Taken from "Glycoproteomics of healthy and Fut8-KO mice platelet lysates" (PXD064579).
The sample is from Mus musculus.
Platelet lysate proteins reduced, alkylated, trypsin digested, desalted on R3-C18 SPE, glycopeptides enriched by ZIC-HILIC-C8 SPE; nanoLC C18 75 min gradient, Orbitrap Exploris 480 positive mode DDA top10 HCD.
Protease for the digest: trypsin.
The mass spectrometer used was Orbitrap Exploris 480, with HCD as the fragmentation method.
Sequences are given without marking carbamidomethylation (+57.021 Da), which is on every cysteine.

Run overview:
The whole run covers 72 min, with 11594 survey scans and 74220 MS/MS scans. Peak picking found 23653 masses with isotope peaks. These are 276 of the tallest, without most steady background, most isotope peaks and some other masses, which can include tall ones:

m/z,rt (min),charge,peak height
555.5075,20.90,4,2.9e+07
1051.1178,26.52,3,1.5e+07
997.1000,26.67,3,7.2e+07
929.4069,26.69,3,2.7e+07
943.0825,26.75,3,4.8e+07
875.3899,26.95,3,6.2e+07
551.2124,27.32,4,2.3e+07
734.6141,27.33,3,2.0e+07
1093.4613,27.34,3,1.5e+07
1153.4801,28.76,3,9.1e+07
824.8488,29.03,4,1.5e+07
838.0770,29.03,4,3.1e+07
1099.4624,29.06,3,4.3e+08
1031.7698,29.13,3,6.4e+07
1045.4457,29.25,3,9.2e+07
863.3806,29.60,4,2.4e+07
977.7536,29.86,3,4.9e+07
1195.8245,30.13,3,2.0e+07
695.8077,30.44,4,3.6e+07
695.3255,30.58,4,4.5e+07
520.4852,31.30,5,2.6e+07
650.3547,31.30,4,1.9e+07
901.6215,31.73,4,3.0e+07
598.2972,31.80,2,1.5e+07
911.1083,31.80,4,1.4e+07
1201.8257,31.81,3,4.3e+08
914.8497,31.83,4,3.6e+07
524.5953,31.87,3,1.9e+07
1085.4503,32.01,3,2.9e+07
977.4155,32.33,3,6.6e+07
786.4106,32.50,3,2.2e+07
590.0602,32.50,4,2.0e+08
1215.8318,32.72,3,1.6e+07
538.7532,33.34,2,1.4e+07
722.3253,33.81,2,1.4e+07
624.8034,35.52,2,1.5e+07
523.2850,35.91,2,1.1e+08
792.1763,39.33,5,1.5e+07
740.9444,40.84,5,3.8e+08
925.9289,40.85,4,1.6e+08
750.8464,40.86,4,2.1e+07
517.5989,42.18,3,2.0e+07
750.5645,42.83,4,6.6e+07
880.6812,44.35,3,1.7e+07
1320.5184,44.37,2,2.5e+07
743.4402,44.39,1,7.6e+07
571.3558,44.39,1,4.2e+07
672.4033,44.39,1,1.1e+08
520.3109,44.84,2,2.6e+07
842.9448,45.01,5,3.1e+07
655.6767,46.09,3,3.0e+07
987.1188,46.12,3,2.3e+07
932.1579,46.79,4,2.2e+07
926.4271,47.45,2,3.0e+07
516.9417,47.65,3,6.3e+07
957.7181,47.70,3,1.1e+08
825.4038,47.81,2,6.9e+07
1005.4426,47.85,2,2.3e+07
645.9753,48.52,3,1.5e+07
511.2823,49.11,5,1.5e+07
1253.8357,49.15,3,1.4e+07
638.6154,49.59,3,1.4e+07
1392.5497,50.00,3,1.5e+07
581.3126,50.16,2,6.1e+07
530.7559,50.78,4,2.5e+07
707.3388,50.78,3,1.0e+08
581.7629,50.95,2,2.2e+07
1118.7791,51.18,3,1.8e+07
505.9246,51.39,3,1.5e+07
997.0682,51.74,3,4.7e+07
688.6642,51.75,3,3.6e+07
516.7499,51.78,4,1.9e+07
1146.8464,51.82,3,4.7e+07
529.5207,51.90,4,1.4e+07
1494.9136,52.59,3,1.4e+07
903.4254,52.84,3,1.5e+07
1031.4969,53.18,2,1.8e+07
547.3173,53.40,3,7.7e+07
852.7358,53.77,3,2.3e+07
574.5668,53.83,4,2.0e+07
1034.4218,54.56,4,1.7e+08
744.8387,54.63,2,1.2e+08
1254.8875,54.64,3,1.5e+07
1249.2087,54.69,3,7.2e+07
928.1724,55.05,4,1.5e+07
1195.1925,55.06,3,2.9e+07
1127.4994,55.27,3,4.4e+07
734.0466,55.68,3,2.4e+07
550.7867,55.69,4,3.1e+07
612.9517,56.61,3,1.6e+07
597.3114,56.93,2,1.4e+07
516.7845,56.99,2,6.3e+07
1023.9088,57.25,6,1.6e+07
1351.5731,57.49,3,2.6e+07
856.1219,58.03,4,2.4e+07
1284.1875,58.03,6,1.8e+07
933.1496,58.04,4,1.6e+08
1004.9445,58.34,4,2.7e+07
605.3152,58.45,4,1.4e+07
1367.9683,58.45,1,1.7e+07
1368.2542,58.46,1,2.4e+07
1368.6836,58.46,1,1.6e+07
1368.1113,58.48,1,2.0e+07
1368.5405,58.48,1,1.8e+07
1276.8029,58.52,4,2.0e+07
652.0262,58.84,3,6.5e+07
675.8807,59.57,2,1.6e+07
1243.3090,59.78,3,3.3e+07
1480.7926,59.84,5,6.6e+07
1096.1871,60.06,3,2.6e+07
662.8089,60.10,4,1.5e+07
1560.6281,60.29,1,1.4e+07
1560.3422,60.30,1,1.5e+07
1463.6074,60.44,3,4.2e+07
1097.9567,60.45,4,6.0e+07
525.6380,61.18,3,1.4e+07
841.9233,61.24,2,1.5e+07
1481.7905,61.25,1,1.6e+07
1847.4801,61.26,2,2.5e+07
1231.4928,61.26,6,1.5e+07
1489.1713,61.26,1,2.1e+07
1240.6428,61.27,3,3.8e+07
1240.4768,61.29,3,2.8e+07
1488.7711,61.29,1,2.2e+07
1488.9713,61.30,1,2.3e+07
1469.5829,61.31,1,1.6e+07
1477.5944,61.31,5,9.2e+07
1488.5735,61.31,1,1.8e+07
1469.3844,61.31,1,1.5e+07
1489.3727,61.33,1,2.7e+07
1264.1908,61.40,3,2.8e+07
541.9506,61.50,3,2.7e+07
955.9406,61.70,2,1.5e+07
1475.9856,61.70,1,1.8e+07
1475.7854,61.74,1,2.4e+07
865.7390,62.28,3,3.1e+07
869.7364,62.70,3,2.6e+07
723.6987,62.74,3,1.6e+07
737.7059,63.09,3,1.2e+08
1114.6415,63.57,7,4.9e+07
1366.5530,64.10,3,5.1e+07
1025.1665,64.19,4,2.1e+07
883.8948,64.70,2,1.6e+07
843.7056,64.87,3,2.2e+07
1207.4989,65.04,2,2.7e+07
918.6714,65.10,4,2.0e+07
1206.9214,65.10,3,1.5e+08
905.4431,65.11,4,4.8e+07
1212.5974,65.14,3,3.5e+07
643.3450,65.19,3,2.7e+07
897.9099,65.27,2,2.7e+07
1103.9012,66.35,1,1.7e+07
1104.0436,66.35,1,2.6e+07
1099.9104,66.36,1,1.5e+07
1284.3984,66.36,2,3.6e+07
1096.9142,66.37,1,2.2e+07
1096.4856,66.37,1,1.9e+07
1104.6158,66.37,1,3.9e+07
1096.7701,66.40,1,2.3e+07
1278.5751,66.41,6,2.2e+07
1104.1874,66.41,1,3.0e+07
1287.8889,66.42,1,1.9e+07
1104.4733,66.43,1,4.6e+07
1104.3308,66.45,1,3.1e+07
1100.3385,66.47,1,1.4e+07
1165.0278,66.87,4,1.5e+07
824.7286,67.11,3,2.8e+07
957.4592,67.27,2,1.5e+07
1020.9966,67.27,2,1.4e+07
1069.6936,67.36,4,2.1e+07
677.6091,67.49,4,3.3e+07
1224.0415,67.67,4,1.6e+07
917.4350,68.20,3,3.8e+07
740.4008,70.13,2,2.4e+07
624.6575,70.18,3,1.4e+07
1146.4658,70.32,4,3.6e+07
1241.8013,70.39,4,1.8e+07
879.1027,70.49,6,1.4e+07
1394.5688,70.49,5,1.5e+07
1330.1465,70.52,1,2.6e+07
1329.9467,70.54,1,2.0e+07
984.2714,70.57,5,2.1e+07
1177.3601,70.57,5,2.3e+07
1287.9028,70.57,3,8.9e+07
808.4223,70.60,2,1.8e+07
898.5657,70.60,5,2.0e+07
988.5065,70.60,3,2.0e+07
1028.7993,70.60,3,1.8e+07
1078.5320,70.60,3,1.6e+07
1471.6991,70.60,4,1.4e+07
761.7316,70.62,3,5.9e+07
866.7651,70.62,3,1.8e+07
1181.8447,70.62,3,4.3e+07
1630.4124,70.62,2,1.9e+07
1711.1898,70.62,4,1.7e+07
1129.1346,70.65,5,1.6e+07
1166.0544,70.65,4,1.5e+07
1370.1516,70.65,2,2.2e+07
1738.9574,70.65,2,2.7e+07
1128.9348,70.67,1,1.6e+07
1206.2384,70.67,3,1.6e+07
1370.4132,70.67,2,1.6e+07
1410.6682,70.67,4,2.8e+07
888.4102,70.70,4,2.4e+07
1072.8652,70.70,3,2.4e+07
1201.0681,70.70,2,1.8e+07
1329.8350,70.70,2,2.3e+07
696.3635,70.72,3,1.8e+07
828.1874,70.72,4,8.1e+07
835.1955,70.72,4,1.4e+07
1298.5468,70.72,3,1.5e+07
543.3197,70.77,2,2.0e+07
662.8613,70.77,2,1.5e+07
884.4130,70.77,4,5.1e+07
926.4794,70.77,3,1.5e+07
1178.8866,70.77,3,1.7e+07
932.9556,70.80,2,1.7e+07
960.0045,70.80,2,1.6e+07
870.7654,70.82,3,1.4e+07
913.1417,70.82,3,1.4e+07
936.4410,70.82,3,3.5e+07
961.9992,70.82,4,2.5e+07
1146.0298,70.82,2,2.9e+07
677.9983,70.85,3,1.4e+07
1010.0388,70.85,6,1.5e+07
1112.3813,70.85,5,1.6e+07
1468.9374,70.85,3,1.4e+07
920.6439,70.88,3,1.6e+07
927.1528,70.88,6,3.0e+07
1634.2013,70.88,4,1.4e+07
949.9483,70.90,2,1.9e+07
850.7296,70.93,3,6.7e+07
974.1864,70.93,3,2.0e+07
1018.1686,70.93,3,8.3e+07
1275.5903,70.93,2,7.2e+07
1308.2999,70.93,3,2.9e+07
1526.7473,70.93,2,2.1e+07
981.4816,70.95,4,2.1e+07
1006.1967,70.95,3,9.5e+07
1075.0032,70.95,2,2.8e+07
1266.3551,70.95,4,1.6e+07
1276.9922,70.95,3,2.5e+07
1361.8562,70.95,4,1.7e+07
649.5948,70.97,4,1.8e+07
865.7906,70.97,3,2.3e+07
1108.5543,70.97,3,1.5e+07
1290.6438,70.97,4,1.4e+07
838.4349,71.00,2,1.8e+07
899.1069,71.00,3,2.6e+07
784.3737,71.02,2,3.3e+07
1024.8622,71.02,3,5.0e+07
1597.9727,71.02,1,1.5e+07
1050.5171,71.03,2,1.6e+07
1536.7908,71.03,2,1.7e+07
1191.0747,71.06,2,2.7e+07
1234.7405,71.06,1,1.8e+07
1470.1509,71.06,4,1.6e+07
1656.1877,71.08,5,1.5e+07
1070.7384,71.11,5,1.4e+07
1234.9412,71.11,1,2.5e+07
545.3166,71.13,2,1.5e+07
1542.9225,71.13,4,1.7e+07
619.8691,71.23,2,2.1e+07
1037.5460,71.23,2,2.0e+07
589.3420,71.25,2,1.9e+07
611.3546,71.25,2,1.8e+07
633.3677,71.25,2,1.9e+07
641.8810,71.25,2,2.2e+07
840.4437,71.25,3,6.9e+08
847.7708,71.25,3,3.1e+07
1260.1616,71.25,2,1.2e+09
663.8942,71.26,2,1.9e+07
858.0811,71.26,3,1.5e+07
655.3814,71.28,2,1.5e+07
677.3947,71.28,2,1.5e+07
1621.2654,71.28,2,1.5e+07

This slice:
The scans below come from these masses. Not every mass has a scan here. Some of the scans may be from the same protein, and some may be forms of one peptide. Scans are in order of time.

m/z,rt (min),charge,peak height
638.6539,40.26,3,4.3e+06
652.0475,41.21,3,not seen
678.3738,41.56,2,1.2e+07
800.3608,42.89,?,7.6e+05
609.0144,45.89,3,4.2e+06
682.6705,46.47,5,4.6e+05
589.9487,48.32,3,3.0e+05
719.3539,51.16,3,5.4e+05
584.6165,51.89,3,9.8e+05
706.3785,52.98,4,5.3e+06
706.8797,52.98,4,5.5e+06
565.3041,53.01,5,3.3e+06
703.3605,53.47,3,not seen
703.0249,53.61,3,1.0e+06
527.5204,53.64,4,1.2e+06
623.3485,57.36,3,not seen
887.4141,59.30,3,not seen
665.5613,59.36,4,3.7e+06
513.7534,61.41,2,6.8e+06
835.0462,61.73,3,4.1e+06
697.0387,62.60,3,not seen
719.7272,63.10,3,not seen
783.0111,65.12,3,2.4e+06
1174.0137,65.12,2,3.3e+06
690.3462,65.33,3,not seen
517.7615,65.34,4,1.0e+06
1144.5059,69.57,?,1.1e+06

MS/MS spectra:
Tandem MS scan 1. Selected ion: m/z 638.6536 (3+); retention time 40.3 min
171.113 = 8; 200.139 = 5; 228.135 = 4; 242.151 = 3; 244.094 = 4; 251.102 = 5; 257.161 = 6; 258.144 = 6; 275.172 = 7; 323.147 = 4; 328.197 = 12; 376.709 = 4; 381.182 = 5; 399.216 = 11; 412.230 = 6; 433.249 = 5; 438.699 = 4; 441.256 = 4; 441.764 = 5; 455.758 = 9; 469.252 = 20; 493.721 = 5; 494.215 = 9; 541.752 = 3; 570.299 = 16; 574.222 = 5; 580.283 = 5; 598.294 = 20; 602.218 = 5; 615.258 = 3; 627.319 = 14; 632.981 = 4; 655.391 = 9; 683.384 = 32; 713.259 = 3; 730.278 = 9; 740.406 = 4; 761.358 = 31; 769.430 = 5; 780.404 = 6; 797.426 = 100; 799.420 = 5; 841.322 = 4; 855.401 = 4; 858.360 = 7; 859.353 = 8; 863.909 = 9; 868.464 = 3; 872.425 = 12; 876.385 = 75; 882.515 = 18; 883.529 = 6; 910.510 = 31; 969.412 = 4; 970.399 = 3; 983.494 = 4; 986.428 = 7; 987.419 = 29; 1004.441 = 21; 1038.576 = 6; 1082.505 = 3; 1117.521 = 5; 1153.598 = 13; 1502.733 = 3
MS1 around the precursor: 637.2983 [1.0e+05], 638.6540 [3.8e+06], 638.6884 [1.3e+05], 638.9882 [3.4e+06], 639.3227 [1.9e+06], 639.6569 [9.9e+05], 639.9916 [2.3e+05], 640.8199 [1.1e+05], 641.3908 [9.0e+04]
Leading candidate: AVNREINLQDYEGHQK (0.99)
Explained peaks:
171.113,b2
200.139,int. IN-CO
228.135,int. IN
242.151,int. LQ
244.094,int. QD
257.161,a3
258.144,y2-NH3
275.172,y2
323.147,int. GHQ
381.182,y6++
399.216,b7++
412.230,y3
438.699,y7++
441.256,b4
455.758,b8++
469.252,y4
493.721,y8-H2O++
494.215,y8-NH3++
570.299,b5
580.283,y5-H2O
598.294,y5
632.981,precursor-NH3+++
655.391,a6
683.384,b6
761.358,y6
769.430,a7
780.404,b7-NH3
797.426,b7
859.353,y7-NH3
863.909,y14-NH3++
872.425,y14++
876.385,y7
882.515,a8
910.510,b8
986.428,y8-H2O
987.419,y8-NH3
1004.441,y8
1038.576,b9
1117.521,y9
1153.598,b10
1502.733,b13

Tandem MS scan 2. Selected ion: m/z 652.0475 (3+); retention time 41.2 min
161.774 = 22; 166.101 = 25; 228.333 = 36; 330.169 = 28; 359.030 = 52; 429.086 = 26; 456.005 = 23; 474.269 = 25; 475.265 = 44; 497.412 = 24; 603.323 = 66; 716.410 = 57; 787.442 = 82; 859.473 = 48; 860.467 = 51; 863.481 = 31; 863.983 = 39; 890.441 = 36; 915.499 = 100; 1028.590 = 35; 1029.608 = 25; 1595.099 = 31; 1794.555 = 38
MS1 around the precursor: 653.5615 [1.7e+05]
Leading candidate: KVIEKAQQIQALQSNVR with an M+1 precursor (0.90)
Explained peaks:
475.265,y4
603.323,y5
716.410,y6
787.442,y7
863.481,y15++
863.983,y15++ isotope
915.499,y8
1028.590,y9

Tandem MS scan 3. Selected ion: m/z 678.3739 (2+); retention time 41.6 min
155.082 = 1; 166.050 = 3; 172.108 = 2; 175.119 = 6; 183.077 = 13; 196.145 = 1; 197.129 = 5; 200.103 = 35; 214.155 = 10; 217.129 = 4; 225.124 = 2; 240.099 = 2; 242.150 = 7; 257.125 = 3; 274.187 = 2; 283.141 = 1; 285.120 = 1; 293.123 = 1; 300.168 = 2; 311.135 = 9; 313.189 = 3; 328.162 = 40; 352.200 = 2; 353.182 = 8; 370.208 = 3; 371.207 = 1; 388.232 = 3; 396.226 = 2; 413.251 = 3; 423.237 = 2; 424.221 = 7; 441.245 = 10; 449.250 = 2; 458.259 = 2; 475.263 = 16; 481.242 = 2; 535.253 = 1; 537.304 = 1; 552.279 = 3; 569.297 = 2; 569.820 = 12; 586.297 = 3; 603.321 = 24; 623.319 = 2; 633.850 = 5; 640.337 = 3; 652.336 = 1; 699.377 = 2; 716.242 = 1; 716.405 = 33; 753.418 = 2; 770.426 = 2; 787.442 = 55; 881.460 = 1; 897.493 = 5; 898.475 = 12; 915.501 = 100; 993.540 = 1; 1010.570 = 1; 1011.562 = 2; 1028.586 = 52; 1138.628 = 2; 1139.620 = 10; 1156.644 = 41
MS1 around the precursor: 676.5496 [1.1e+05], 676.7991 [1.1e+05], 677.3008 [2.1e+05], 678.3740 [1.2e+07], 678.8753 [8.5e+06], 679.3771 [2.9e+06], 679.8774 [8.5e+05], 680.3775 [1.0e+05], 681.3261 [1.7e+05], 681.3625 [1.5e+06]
Leading candidate: AQQIQALQSNVR (0.99)
Explained peaks:
172.108,a2
175.119,y1
183.077,b2-NH3
200.103,b2
214.155,int. QI-CO
242.150,int. QI
257.125,int. QQ
274.187,y2
300.168,a3
311.135,b3-NH3
313.189,int. IQA
328.162,b3
370.208,int. QQI
371.207,y3-NH3
388.232,y3
413.251,a4
423.237,b4-H2O
424.221,b4-NH3
441.245,b4
449.250,y8-H2O++
458.259,y8++
475.263,y4
552.279,b5-NH3
569.820,y10-H2O++
586.297,y5-NH3
603.321,y5
623.319,b6-NH3
633.850,y11-H2O++
640.337,b6
699.377,y6-NH3
716.405,y6
753.418,b7
787.442,y7
897.493,y8-H2O
898.475,y8-NH3
915.501,y8
1010.570,y9-H2O
1011.562,y9-NH3
1028.586,y9
1138.628,y10-H2O
1139.620,y10-NH3
1156.644,y10

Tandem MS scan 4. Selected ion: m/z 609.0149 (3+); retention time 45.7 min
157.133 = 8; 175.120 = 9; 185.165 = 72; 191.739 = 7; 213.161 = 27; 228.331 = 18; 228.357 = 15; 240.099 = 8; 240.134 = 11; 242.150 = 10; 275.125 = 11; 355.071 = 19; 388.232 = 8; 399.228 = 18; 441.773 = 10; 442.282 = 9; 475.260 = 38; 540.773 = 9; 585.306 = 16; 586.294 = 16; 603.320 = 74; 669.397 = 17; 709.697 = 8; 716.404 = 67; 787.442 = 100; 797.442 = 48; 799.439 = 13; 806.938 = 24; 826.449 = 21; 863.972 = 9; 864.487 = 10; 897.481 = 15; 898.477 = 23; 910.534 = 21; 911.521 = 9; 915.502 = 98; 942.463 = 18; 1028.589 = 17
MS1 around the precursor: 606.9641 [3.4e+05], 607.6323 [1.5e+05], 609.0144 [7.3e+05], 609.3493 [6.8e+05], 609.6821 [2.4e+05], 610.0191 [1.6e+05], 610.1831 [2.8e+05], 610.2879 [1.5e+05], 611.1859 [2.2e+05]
Against scan 3, this peptide measures about 469.29 Da heavier. Shared peaks include scan 3's y1, y3, y4, y5, y6, y7, y8 and y9. Moved by the same mass: that scan's b2 to 669.397 (b6 here), b3 to 797.442 (b7 here), b4 to 910.534 (b8 here).
Leading candidate: VIEKAQQIQALQSNVR (0.99)
Explained peaks:
175.120,y1
185.165,a2
213.161,b2
242.150,int. QI
388.232,y3
399.228,b7++
475.260,y4
585.306,y5-H2O
586.294,y5-NH3
603.320,y5
669.397,b6
716.404,y6
787.442,y7
797.442,b7
806.938,y14++
897.481,y8-H2O
898.477,y8-NH3
910.534,b8
915.502,y8
1028.589,y9

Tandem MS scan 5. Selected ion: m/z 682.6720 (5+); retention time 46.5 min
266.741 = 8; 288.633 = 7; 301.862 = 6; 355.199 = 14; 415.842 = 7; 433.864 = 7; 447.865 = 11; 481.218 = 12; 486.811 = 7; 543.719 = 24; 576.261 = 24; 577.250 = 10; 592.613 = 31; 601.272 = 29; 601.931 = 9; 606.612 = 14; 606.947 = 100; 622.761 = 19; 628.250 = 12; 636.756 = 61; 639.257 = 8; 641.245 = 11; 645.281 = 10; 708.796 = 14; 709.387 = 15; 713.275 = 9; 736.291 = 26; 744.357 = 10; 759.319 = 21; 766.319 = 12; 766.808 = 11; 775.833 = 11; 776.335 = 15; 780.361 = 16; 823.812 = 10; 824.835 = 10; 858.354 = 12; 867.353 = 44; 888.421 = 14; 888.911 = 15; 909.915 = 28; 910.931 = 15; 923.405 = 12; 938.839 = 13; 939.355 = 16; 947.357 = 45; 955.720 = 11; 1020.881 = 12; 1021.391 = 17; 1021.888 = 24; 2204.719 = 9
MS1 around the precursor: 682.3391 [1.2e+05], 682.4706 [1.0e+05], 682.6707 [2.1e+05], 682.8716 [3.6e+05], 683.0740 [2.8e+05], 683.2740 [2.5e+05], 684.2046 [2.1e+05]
Leading candidate: HQSQCKDSDWPFCSDDDWNHKCPSGCR (0.90)
Explained peaks:
288.633,y5++
481.218,b4
543.719,b9++
576.261,y5
628.250,b10-NH3++
636.756,b10++
641.245,b5
708.796,y11++
713.275,y17+++
736.291,y6
766.319,y12++
823.812,y13++
867.353,y14++
938.839,y15-NH3++
947.357,y15++
1020.881,y16++
1021.391,y16++ isotope
1021.888,y16++ 2nd isotope

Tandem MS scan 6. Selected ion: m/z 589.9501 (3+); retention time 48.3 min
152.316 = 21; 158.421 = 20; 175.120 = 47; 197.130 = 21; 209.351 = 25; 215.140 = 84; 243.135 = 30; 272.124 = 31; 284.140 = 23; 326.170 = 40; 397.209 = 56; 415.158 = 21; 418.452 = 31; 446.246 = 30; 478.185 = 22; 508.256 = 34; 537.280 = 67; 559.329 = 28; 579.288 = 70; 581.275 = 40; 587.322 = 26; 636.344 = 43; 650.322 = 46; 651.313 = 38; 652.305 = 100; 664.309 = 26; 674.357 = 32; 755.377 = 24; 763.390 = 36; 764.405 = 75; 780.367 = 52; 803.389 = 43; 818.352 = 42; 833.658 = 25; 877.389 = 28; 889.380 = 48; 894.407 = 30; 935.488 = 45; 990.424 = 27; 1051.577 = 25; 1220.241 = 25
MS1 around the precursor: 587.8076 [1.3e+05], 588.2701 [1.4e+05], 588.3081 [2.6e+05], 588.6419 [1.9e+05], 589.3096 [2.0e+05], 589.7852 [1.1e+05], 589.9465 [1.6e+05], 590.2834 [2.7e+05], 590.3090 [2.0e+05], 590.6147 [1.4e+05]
Leading candidate: M[+15.9949]KGLIDEANQDFTNR (0.99)
Explained peaks:
175.120,y1
446.246,b4
537.280,y4
559.329,b5
652.305,y5
674.357,b6
780.367,y6
877.389,y7-NH3
894.407,y7

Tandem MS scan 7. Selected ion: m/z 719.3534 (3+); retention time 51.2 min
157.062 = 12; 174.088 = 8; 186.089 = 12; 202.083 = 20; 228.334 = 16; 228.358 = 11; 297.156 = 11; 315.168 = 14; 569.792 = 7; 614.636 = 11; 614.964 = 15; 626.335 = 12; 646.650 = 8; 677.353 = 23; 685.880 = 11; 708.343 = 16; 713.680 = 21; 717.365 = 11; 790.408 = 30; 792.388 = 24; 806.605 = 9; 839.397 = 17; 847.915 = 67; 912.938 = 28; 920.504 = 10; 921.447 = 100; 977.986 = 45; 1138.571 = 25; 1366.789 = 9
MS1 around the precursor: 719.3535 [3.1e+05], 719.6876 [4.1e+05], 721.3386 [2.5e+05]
Leading candidate: NSLFDFQRNNKDSNSLTR (0.90)
Explained peaks:
174.088,a2
202.083,b2
297.156,b3-H2O
315.168,b3
614.636,y15+++
677.353,y6
708.343,y12-NH3++
713.680,precursor-NH3+++
790.408,y13++
792.388,y7
839.397,y14-NH3++
847.915,y14++
912.938,y15-NH3++
921.447,y15++
977.986,y16++

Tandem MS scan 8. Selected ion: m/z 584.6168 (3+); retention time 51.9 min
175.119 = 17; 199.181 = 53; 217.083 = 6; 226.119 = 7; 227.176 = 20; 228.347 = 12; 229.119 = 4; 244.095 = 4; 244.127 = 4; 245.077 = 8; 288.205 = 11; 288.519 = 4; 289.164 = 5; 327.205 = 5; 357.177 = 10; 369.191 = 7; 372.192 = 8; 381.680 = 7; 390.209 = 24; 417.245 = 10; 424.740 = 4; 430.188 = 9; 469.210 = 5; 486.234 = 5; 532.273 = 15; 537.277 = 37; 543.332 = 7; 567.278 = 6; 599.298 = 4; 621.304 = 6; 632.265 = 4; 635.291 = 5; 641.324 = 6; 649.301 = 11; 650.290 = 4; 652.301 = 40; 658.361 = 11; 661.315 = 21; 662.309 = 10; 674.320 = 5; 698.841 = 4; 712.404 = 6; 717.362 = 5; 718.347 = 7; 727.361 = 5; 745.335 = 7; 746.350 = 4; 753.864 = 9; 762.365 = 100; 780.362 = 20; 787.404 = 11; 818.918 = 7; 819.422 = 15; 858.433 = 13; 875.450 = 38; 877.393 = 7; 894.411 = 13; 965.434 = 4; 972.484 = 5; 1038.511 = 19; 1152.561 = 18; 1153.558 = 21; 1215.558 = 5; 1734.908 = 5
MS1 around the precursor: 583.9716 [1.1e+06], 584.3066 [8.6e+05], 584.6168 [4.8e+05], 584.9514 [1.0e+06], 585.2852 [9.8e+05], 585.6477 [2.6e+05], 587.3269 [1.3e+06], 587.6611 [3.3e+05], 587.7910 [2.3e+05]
Against scan 6, the neutral mass is about 16.00 Da lighter. Shared peaks include scan 6's y1, y4, y5, y6 and y7. Moved by the same mass: scan 6's b5 to 543.332, b6 to 658.361.
Leading candidate: MKGLIDEANQDFTNR (0.99)
Explained peaks:
175.119,y1
217.083,int. DE-CO
229.119,int. ID
244.095,int. QD
245.077,int. DE
289.164,y2
372.192,y3-H2O
381.680,y6-H2O++
390.209,y3
537.277,y4
543.332,b5
635.291,y5-NH3
641.324,b6-NH3
652.301,y5
658.361,b6
718.347,y12++
762.365,y6-H2O
780.362,y6
787.404,b7
858.433,b8
877.393,y7-NH3
894.411,y7
965.434,y8
972.484,b9
1215.558,b11
Apparently also in the isolation window: ILAGDKNYITEDELR, charge 3, m/z 583.97; its peaks: b2 227.176, y2 288.205, y3 417.245, y4 532.273, y5 661.315, b7 712.404, y7 875.450, y8 1038.511

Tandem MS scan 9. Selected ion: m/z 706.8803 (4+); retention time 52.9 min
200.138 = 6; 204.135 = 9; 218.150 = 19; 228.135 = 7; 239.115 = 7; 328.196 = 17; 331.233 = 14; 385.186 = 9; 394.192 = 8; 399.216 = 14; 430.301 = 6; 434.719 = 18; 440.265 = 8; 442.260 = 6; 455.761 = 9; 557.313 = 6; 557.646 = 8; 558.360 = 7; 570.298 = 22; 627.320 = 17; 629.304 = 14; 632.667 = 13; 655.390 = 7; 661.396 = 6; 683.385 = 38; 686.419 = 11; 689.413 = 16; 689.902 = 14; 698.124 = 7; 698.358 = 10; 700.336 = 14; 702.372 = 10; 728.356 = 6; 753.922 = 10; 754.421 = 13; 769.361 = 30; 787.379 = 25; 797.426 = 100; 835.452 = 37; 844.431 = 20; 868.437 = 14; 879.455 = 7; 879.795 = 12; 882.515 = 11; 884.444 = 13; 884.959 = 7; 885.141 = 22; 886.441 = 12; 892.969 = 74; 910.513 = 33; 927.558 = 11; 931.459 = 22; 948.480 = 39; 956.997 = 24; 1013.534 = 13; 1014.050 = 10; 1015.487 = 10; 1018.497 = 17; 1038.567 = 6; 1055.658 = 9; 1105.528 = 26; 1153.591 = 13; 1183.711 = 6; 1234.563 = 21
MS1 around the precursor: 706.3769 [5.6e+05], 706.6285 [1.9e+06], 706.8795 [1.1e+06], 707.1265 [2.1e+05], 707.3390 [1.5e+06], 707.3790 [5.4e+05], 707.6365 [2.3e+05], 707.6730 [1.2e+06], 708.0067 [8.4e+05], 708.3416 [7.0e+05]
Leading candidate: AVNREINLQDYEGHQKQLQQVIAK with an M+2 precursor (0.99)
Explained peaks:
200.138,y2-H2O
218.150,y2
228.135,int. IN
331.233,y3
399.216,b7++
430.301,y4
455.761,b8++
557.313,y14+++
557.646,y14+++ isotope
558.360,y5
570.298,b5
655.390,a6
683.385,b6
686.419,y6
753.922,y13++
754.421,y13++ isotope
797.426,b7
835.452,y14++
882.515,a8
884.444,y15-NH3++
892.969,y15++
910.513,b8
927.558,y8
948.480,b16++
956.997,y16++
1013.534,y17++
1038.567,b9
1055.658,y9
1153.591,b10
1183.711,y10

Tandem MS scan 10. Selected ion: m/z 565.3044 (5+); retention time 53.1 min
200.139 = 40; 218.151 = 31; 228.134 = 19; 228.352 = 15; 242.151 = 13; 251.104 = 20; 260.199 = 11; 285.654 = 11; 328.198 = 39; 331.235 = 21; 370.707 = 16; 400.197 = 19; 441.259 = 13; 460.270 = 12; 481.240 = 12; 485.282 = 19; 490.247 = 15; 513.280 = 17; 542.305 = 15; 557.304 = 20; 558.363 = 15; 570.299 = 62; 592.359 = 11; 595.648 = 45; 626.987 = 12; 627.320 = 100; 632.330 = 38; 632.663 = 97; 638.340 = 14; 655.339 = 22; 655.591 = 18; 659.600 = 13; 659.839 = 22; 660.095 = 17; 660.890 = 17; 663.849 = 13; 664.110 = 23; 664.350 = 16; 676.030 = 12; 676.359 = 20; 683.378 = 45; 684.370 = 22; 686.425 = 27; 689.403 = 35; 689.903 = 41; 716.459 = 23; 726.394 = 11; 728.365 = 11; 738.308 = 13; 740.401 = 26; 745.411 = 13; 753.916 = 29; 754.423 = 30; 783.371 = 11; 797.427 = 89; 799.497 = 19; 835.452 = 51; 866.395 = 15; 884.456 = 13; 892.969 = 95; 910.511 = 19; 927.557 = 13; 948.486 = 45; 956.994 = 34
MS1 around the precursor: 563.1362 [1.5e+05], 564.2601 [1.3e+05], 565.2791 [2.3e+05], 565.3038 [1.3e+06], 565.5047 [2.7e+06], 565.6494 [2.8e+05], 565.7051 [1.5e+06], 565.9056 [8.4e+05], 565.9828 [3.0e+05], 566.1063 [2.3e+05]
Against scan 1, this peptide measures about 908.55 Da heavier. Recurring here: scan 1's b4, b5, b6, b7 and b8. Shifted by that mass, divided by the ion's charge: that scan's y6++ to 835.452 (y14++ here), y7++ to 892.969 (y15++ here).
Leading candidate: AVNREINLQDYEGHQKQLQQVIAK (0.99)
Explained peaks:
200.139,y2-H2O
218.151,y2
228.134,int. IN
242.151,int. LQ
285.654,b5++
331.235,y3
400.197,int. NRE
441.259,b4
513.280,int. NREI
542.305,a5
557.304,y14+++
558.363,y5
570.299,b5
592.359,y10++
595.648,y15+++
632.663,b16+++
638.340,y16+++
660.890,y11++
676.030,y17+++
676.359,y17+++ isotope
683.378,b6
686.425,y6
689.403,y12++
689.903,y12++ isotope
745.411,y13-NH3++
753.916,y13++
754.423,y13++ isotope
797.427,b7
799.497,y7
835.452,y14++
884.456,y15-NH3++
892.969,y15++
910.511,b8
927.557,y8
948.486,b16++
956.994,y16++

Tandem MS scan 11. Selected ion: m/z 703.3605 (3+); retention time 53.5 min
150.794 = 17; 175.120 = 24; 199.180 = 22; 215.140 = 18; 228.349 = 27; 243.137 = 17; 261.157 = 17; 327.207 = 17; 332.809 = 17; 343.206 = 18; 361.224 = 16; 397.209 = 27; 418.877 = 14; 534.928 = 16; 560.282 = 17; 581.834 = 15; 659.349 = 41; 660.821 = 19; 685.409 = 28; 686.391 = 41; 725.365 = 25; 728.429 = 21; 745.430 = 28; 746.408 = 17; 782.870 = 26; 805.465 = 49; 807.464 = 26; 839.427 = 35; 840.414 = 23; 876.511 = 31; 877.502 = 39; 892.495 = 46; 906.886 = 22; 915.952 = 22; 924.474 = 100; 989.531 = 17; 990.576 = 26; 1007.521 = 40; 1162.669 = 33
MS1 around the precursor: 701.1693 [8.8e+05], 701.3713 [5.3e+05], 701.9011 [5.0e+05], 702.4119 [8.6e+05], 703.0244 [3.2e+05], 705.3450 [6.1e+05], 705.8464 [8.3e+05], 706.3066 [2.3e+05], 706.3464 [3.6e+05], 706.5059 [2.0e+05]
Leading candidate: MKGLIDEANQDFTNRINK with an M+1 precursor (0.90)
Explained peaks:
261.157,y2
659.349,y17+++
725.365,y12++
745.430,y6
782.870,y13++
839.427,y14++
840.414,b8-H2O
892.495,y7
915.952,y16-NH3++
924.474,y16++
989.531,y8-H2O
1007.521,y8

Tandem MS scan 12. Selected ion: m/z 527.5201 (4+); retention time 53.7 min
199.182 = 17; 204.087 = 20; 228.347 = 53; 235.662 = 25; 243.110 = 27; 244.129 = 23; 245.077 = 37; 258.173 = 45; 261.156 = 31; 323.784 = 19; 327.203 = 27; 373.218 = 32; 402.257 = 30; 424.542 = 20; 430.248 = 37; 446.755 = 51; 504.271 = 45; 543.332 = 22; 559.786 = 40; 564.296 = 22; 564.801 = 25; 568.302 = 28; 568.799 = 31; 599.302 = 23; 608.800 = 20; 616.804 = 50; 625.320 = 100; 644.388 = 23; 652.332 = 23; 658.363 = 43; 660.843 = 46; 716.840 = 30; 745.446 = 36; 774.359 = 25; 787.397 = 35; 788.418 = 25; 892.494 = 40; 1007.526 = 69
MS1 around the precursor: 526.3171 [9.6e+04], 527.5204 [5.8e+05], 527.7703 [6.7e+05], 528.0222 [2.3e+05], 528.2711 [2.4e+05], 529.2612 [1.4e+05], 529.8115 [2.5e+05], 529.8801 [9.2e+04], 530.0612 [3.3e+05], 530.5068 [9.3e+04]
Compared with scan 8, the neutral mass is about 355.22 Da heavier. Shared peaks include that scan's b5, b6 and b7. Shifted by that mass: scan 8's y2 to 644.388 (y5 here), y3 to 745.446 (y6 here), y4 to 892.494 (y7 here), y5 to 1007.526 (y8 here).
Leading candidate: MKGLIDEANQDFTNRINK (0.99)
Explained peaks:
243.110,int. NQ
244.129,y2-NH3
245.077,int. DE
261.156,y2
373.218,y6++
402.257,a4
430.248,b4
446.755,y7++
504.271,y8++
543.332,b5
559.786,y9-NH3++
568.302,y9++
568.799,y9++ isotope
616.804,y10-NH3++
625.320,y10++
644.388,y5
652.332,y11-NH3++
658.363,b6
660.843,y11++
716.840,y12-NH3++
745.446,y6
774.359,y13-NH3++
787.397,b7
892.494,y7
1007.526,y8

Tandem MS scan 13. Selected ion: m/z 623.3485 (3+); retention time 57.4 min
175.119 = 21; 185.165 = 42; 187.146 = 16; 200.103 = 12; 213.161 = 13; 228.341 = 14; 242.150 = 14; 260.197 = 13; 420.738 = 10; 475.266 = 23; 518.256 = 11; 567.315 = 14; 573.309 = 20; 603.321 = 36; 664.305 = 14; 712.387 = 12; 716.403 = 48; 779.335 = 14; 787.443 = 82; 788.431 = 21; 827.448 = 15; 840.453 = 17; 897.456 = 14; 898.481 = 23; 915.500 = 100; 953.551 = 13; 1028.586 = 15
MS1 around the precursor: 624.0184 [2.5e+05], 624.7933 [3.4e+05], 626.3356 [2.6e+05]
Compared with scan 4, the neutral mass is about 43.00 Da heavier. The peaks in common include scan 4's b2, y1, y4, y5, y6, y7, y8 and y9. Shifted by that mass, divided by the ion's charge: that scan's b6 to 712.387, b7 to 840.453, b7++ to 420.738, b8 to 953.551.
Leading candidate: VIEK[+43.0058]AQQIQALQSNVR (0.70) / [+43.0058]-VIEKAQQIQALQSNVR (0.15) / anything else (0.15)
Explained peaks for the leading candidate:
175.119,y1
185.165,a2
200.103,int. AQ
213.161,b2
242.150,int. QI
420.738,b7++
475.266,y4
567.315,b5-NH3
603.321,y5
712.387,b6
716.403,y6
787.443,y7
840.453,b7
898.481,y8-NH3
915.500,y8
953.551,b8
1028.586,y9

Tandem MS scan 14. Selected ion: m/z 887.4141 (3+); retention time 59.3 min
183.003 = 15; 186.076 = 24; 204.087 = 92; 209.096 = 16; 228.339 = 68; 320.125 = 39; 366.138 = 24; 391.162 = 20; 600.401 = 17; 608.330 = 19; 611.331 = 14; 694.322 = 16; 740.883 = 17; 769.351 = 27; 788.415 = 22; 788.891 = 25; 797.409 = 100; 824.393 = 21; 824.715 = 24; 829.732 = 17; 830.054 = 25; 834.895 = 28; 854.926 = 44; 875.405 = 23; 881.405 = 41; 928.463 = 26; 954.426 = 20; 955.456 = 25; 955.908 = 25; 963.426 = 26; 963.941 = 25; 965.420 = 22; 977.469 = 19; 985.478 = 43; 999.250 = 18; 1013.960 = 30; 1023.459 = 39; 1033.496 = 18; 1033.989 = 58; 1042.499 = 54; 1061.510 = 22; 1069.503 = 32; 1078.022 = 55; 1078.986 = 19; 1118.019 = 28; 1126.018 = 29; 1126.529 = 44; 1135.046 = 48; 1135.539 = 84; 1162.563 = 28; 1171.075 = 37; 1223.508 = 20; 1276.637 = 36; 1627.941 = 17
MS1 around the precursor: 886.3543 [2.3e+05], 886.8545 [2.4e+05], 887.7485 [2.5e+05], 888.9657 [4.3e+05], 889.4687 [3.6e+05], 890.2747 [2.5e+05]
Leading candidate: GDFANANNFDNTYGQVSEDLRRR with an M+1 precursor (0.90)
Explained peaks:
320.125,b3
391.162,b4
600.401,y4
608.330,y10++
788.415,y13-H2O++
788.891,y13-NH3++
797.409,y13++
829.732,y21+++
854.926,y14++
881.405,precursor-NH3+++
928.463,y15++
985.478,y16++
1033.496,y17-H2O++
1033.989,y17-NH3++
1042.499,y17++
1069.503,y18-NH3++
1078.022,y18++
1126.018,y19-H2O++
1126.529,y19-NH3++
1135.046,y19++
1135.539,y19++ isotope

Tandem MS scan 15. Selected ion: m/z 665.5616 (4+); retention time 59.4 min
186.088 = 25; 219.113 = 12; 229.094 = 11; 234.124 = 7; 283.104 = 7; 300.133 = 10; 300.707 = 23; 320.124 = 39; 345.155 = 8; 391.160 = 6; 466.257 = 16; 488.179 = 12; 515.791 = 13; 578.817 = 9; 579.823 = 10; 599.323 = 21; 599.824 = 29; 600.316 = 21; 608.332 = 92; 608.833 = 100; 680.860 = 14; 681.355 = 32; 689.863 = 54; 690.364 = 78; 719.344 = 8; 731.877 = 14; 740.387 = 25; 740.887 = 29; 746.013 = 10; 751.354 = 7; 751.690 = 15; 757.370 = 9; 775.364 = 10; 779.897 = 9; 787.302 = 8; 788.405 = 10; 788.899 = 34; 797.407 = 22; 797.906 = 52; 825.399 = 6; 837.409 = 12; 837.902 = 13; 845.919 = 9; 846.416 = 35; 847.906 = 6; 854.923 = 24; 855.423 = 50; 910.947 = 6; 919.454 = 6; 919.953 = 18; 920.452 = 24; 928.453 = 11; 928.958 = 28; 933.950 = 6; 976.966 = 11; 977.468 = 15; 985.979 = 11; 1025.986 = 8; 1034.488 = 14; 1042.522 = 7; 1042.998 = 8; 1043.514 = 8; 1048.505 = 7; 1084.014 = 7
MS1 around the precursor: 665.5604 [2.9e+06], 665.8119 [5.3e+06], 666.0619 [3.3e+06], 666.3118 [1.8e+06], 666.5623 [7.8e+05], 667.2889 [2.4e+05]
Leading candidate: GDFANANNFDNTYGQVSEDLRRR (0.99)
Explained peaks:
186.088,int. AN
219.113,int. FA
229.094,int. NN
300.133,int. NAN
300.707,y4++
320.124,b3
391.160,b4
466.257,y7++
488.179,b5-NH3
515.791,y8++
579.823,y9++
599.323,y10-H2O++
599.824,y10-NH3++
608.332,y10++
608.833,y10++ isotope
680.860,y11-H2O++
681.355,y11-NH3++
689.863,y11++
690.364,y11++ isotope
731.877,y12-NH3++
740.387,y12++
740.887,y12++ isotope
787.302,b8-NH3
788.405,y13-H2O++
788.899,y13-NH3++
797.407,y13++
845.919,y14-H2O++
846.416,y14-NH3++
854.923,y14++
855.423,y14++ isotope
919.454,y15-H2O++
928.453,y15++
976.966,y16-NH3++
977.468,y16-NH3++ isotope

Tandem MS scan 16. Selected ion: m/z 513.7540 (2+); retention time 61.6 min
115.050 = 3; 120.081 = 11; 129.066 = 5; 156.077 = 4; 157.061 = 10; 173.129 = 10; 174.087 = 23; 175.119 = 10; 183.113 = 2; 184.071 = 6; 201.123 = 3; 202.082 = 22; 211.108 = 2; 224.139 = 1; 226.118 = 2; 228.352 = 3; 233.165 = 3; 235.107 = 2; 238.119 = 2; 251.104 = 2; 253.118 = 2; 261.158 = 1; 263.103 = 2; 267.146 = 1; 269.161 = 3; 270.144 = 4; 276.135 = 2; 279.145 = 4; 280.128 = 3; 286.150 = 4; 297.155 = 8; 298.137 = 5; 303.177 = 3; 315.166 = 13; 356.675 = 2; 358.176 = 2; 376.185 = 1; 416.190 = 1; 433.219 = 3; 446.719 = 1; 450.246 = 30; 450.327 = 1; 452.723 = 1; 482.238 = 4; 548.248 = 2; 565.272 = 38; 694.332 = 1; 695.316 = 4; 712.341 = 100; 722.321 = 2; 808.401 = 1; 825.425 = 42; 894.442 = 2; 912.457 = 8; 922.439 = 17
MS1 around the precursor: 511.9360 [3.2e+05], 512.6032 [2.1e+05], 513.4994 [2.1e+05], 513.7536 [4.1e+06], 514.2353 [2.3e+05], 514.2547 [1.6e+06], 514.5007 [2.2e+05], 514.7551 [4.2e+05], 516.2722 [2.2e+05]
Against scan 7, the neutral mass is about 1129.54 Da lighter. Recurring here: that scan's b2 and b3. Moved by the same mass, divided by the ion's charge: that scan's y15++ to 356.675 (y5++ here).
Leading candidate: NSLFDFQR (0.99)
Explained peaks:
120.081,immonium F
173.129,int. SL-CO
174.087,a2
175.119,y1
183.113,int. SL-H2O
184.071,b2-H2O
201.123,int. SL
202.082,b2
233.165,int. LF-CO
235.107,int. FD-CO
261.158,int. LF
263.103,int. FD
276.135,int. FQ
286.150,y2-NH3
297.155,b3-H2O
298.137,b3-NH3
303.177,y2
315.166,b3
356.675,y5++
376.185,int. LFD
433.219,y3-NH3
450.246,y3
548.248,y4-NH3
565.272,y4
694.332,y5-H2O
695.316,y5-NH3
712.341,y5
808.401,y6-NH3
825.425,y6
894.442,y7-H2O
912.457,y7

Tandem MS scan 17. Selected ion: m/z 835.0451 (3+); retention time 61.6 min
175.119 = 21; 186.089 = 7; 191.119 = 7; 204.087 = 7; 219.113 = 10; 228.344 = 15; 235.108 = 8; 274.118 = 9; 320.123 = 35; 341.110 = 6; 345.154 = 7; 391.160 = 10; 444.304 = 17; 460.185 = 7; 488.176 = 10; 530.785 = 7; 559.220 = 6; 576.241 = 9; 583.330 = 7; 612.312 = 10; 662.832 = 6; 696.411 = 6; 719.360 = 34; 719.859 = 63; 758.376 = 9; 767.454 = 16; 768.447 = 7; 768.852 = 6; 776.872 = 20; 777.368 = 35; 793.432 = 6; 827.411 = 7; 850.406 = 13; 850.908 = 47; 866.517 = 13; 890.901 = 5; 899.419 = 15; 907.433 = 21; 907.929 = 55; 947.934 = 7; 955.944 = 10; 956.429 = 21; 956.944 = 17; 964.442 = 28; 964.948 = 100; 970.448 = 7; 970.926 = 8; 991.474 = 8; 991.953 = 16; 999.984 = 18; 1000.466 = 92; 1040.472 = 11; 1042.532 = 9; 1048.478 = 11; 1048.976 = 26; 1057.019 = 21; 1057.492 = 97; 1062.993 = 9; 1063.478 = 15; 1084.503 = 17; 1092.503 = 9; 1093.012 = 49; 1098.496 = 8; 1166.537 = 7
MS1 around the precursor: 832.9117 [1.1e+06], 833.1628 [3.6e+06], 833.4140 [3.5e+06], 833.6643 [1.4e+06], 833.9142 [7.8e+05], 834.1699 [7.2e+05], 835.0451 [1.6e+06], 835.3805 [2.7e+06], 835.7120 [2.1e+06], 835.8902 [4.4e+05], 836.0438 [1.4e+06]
Against scan 15, this peptide measures about 156.10 Da lighter. The peaks in common include that scan's b3 and b4. Moved by the same mass, divided by the ion's charge: scan 15's y13++ to 719.360 (y12++ here), y14++ to 776.872 (y13++ here), y15++ to 850.406 (y14++ here).
Leading candidate: GDFANANNFDNTYGQVSEDLRR (0.90)
Explained peaks:
175.119,y1
320.123,b3
391.160,b4
444.304,y3
488.176,b5-NH3
559.220,b6-NH3
576.241,b6
719.360,y12++
758.376,y6-NH3
776.872,y13++
777.368,y13++ isotope
850.406,y14++
907.433,y15++
955.944,y16-NH3++
964.442,y16++
1042.532,y9-NH3
1048.478,y18-NH3++
1048.976,y18-NH3++ isotope
1092.503,y19++

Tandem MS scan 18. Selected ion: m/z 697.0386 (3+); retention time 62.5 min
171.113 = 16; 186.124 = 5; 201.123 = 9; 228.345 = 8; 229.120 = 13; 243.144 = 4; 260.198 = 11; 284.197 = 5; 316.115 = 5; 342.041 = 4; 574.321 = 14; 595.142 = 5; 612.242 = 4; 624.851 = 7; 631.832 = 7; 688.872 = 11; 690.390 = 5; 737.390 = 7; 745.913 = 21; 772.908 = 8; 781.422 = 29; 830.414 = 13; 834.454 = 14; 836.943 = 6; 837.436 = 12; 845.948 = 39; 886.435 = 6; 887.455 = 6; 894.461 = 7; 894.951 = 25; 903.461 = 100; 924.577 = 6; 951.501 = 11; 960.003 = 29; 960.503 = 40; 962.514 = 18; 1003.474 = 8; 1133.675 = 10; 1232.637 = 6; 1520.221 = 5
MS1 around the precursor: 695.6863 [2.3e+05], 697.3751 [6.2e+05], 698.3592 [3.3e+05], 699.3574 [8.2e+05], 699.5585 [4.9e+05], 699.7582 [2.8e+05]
Leading candidate: GLIDEANQDFTNRINKLK (0.90)
Explained peaks:
171.113,b2
201.123,int. ID-CO
229.120,int. ID
243.144,int. NK
260.198,y2
284.197,b3
316.115,int. DEA
624.851,y10++
737.390,y12-NH3++
745.913,y12++
772.908,y13-NH3++
781.422,y13++
836.943,y14-H2O++
837.436,y14-NH3++
845.948,y14++
894.461,y15-H2O++
894.951,y15-NH3++
903.461,y15++
951.501,y16-NH3++
960.003,y16++
960.503,y16++ isotope
1133.675,y9

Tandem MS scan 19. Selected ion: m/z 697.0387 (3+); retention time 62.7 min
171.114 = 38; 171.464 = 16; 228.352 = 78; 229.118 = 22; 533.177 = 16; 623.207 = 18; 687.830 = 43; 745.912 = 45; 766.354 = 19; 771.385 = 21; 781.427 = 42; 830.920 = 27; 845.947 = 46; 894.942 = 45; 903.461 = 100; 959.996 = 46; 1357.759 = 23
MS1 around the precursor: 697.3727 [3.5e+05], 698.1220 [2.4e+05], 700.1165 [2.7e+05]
The same precursor as scan 18 and at about the same time. Shared peaks include scan 18's b2, y12++, y13++, y14++, y15++ and y16++.
Leading candidate: GLIDEANQDFTNRINKLK (0.90)
Explained peaks:
171.114,b2
229.118,int. ID
745.912,y12++
781.427,y13++
845.947,y14++
894.942,y15-NH3++
903.461,y15++
959.996,y16++

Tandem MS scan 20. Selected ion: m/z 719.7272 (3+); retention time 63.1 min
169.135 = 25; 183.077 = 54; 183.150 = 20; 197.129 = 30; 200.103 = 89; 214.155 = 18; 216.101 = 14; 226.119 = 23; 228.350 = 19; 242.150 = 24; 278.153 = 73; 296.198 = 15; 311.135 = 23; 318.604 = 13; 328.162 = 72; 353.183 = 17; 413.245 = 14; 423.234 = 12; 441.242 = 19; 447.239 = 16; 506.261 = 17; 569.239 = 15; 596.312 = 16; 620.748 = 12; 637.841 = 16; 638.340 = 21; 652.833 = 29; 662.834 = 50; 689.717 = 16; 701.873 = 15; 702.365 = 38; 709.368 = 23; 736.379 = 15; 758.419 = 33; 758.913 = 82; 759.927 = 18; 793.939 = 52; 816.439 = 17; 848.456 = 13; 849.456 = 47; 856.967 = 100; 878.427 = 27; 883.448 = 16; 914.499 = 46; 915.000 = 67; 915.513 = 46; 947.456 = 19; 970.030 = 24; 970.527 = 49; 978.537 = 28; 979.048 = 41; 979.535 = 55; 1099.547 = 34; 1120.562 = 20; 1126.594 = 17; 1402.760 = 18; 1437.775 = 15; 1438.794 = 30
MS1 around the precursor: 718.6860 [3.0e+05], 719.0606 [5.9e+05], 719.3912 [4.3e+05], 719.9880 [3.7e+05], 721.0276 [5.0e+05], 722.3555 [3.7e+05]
Leading candidate: AQQIQALQSNVRAQLIDMK with an M+2 precursor (0.99)
Explained peaks:
183.077,b2-NH3
200.103,b2
278.153,y2
311.135,b3-NH3
328.162,b3
423.234,b4-H2O
441.242,b4
506.261,y4
637.841,y11++
638.340,y11++ isotope
701.873,y12++
758.419,y13++
793.939,y14++
816.439,b15-H2O++
849.456,y15-NH3++
914.499,y16++
915.000,y16++ isotope
970.030,y17-NH3++
970.527,y17-NH3++ isotope
978.537,y17++
1402.760,y12

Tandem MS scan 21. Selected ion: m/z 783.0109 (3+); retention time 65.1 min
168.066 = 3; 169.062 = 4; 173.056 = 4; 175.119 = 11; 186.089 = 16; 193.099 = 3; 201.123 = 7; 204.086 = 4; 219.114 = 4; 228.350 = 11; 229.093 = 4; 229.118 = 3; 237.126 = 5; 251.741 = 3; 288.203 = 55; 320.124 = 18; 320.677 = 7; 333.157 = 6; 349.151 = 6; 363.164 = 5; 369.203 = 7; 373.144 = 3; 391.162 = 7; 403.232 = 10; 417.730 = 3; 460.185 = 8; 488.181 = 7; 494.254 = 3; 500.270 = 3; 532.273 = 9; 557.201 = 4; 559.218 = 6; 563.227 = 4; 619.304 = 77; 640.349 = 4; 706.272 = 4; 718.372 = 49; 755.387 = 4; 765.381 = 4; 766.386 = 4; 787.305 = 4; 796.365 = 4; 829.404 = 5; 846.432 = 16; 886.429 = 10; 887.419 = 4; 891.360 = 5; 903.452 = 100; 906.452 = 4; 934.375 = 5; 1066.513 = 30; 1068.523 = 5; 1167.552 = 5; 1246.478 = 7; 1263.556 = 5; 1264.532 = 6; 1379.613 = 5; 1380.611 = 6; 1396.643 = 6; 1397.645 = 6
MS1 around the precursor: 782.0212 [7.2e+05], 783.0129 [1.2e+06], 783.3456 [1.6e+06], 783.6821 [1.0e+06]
Against scan 17, this peptide measures about 156.10 Da lighter. Shared peaks include scan 17's b3, b4 and y1. Shifted by that mass: that scan's y3 to 288.203 (y2 here).
Leading candidate: GDFANANNFDNTYGQVSEDLR (0.99)
Explained peaks:
173.056,b2
175.119,y1
186.089,int. AN
201.123,int. DL-CO
219.114,int. FA
229.093,int. NN
229.118,int. DL
288.203,y2
320.124,b3
333.157,int. FAN
349.151,int. YGQ
363.164,a4
391.162,b4
403.232,y3
488.181,b5-NH3
532.273,y4
559.218,b6-NH3
619.304,y5
718.372,y6
787.305,b8-NH3
829.404,y7-NH3
846.432,y7
886.429,y8-NH3
903.452,y8
934.375,b9-NH3
1066.513,y9
1379.613,y12-NH3
1380.611,y12-NH3 isotope
1396.643,y12
1397.645,y12 isotope

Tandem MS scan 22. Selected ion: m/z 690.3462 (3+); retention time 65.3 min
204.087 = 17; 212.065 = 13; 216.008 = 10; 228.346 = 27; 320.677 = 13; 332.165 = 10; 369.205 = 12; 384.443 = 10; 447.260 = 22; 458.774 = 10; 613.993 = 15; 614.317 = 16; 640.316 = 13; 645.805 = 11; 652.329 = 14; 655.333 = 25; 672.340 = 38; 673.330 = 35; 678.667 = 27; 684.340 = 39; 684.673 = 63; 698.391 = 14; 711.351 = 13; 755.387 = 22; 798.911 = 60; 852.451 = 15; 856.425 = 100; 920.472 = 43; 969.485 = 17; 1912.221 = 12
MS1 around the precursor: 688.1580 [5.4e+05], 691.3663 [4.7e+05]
Leading candidate: NNKDSNSLTRNIMEYLR with an M+1 precursor (0.90)
Explained peaks:
212.065,b2-NH3
684.340,precursor-NH3+++
684.673,precursor-NH3+++ isotope
711.351,y5
798.911,y13++
856.425,y14++
920.472,y15++

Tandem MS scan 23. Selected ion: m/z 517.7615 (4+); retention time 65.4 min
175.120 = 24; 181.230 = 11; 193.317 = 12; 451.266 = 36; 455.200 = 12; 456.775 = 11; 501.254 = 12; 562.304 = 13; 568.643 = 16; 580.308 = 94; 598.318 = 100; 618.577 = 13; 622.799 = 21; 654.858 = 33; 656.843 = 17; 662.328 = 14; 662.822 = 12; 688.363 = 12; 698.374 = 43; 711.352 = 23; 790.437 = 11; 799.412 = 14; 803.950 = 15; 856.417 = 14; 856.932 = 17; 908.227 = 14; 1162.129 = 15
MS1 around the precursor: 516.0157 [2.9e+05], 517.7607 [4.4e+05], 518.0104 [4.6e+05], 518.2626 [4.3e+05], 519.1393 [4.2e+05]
Leading candidate: NNKDSNSLTRNIMEYLR (0.99)
Explained peaks:
175.120,y1
451.266,y3
562.304,y4-H2O
580.308,y4
598.318,y9++
622.799,b11++
654.858,y10++
698.374,y11++
711.352,y5
856.417,y14++

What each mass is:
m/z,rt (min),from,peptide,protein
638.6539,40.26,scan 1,AVNREINLQDYEGHQK,Fga
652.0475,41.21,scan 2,KVIEKAQQIQALQSNVR with an M+1 precursor,Fga
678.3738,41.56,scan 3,AQQIQALQSNVR,Fga
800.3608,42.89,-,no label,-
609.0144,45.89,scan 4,VIEKAQQIQALQSNVR,Fga
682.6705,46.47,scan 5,HQSQCKDSDWPFCSDDDWNHKCPSGCR,Fga
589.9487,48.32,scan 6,M[+15.9949]KGLIDEANQDFTNR,Fga
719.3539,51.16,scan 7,NSLFDFQRNNKDSNSLTR,Fga
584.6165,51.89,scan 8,MKGLIDEANQDFTNR,Fga
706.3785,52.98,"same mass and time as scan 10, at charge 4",AVNREINLQDYEGHQKQLQQVIAK,Fga
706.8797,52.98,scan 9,AVNREINLQDYEGHQKQLQQVIAK with an M+2 precursor,Fga
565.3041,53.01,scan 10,AVNREINLQDYEGHQKQLQQVIAK,Fga
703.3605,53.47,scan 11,MKGLIDEANQDFTNRINK with an M+1 precursor,Fga
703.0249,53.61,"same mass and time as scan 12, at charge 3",MKGLIDEANQDFTNRINK,Fga
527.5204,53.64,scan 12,MKGLIDEANQDFTNRINK,Fga
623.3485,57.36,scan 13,VIEK[+43.0058]AQQIQALQSNVR (site uncertain),Fga
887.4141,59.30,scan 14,GDFANANNFDNTYGQVSEDLRRR with an M+1 precursor,Fga
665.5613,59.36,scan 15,GDFANANNFDNTYGQVSEDLRRR,Fga
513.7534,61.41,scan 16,NSLFDFQR,Fga
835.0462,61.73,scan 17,GDFANANNFDNTYGQVSEDLRR,Fga
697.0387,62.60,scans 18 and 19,GLIDEANQDFTNRINKLK,Fga
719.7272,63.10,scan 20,AQQIQALQSNVRAQLIDMK with an M+2 precursor,Fga
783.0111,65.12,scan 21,GDFANANNFDNTYGQVSEDLR,Fga
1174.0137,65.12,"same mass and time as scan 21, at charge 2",GDFANANNFDNTYGQVSEDLR,Fga
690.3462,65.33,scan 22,NNKDSNSLTRNIMEYLR with an M+1 precursor,Fga
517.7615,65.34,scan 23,NNKDSNSLTRNIMEYLR,Fga
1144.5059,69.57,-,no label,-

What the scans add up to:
- Scans 1, 2, 3, 4, 5, 6, 7, 8, 9, 10, 11, 12, 13, 14, 15, 16, 17, 18, 19, 20, 21, 22 and 23: 16 peptides of Fibrinogen alpha chain (Fga, E9PV24). These scans cover residues 44-138, 145-168 and 188-211 of its 789 residues.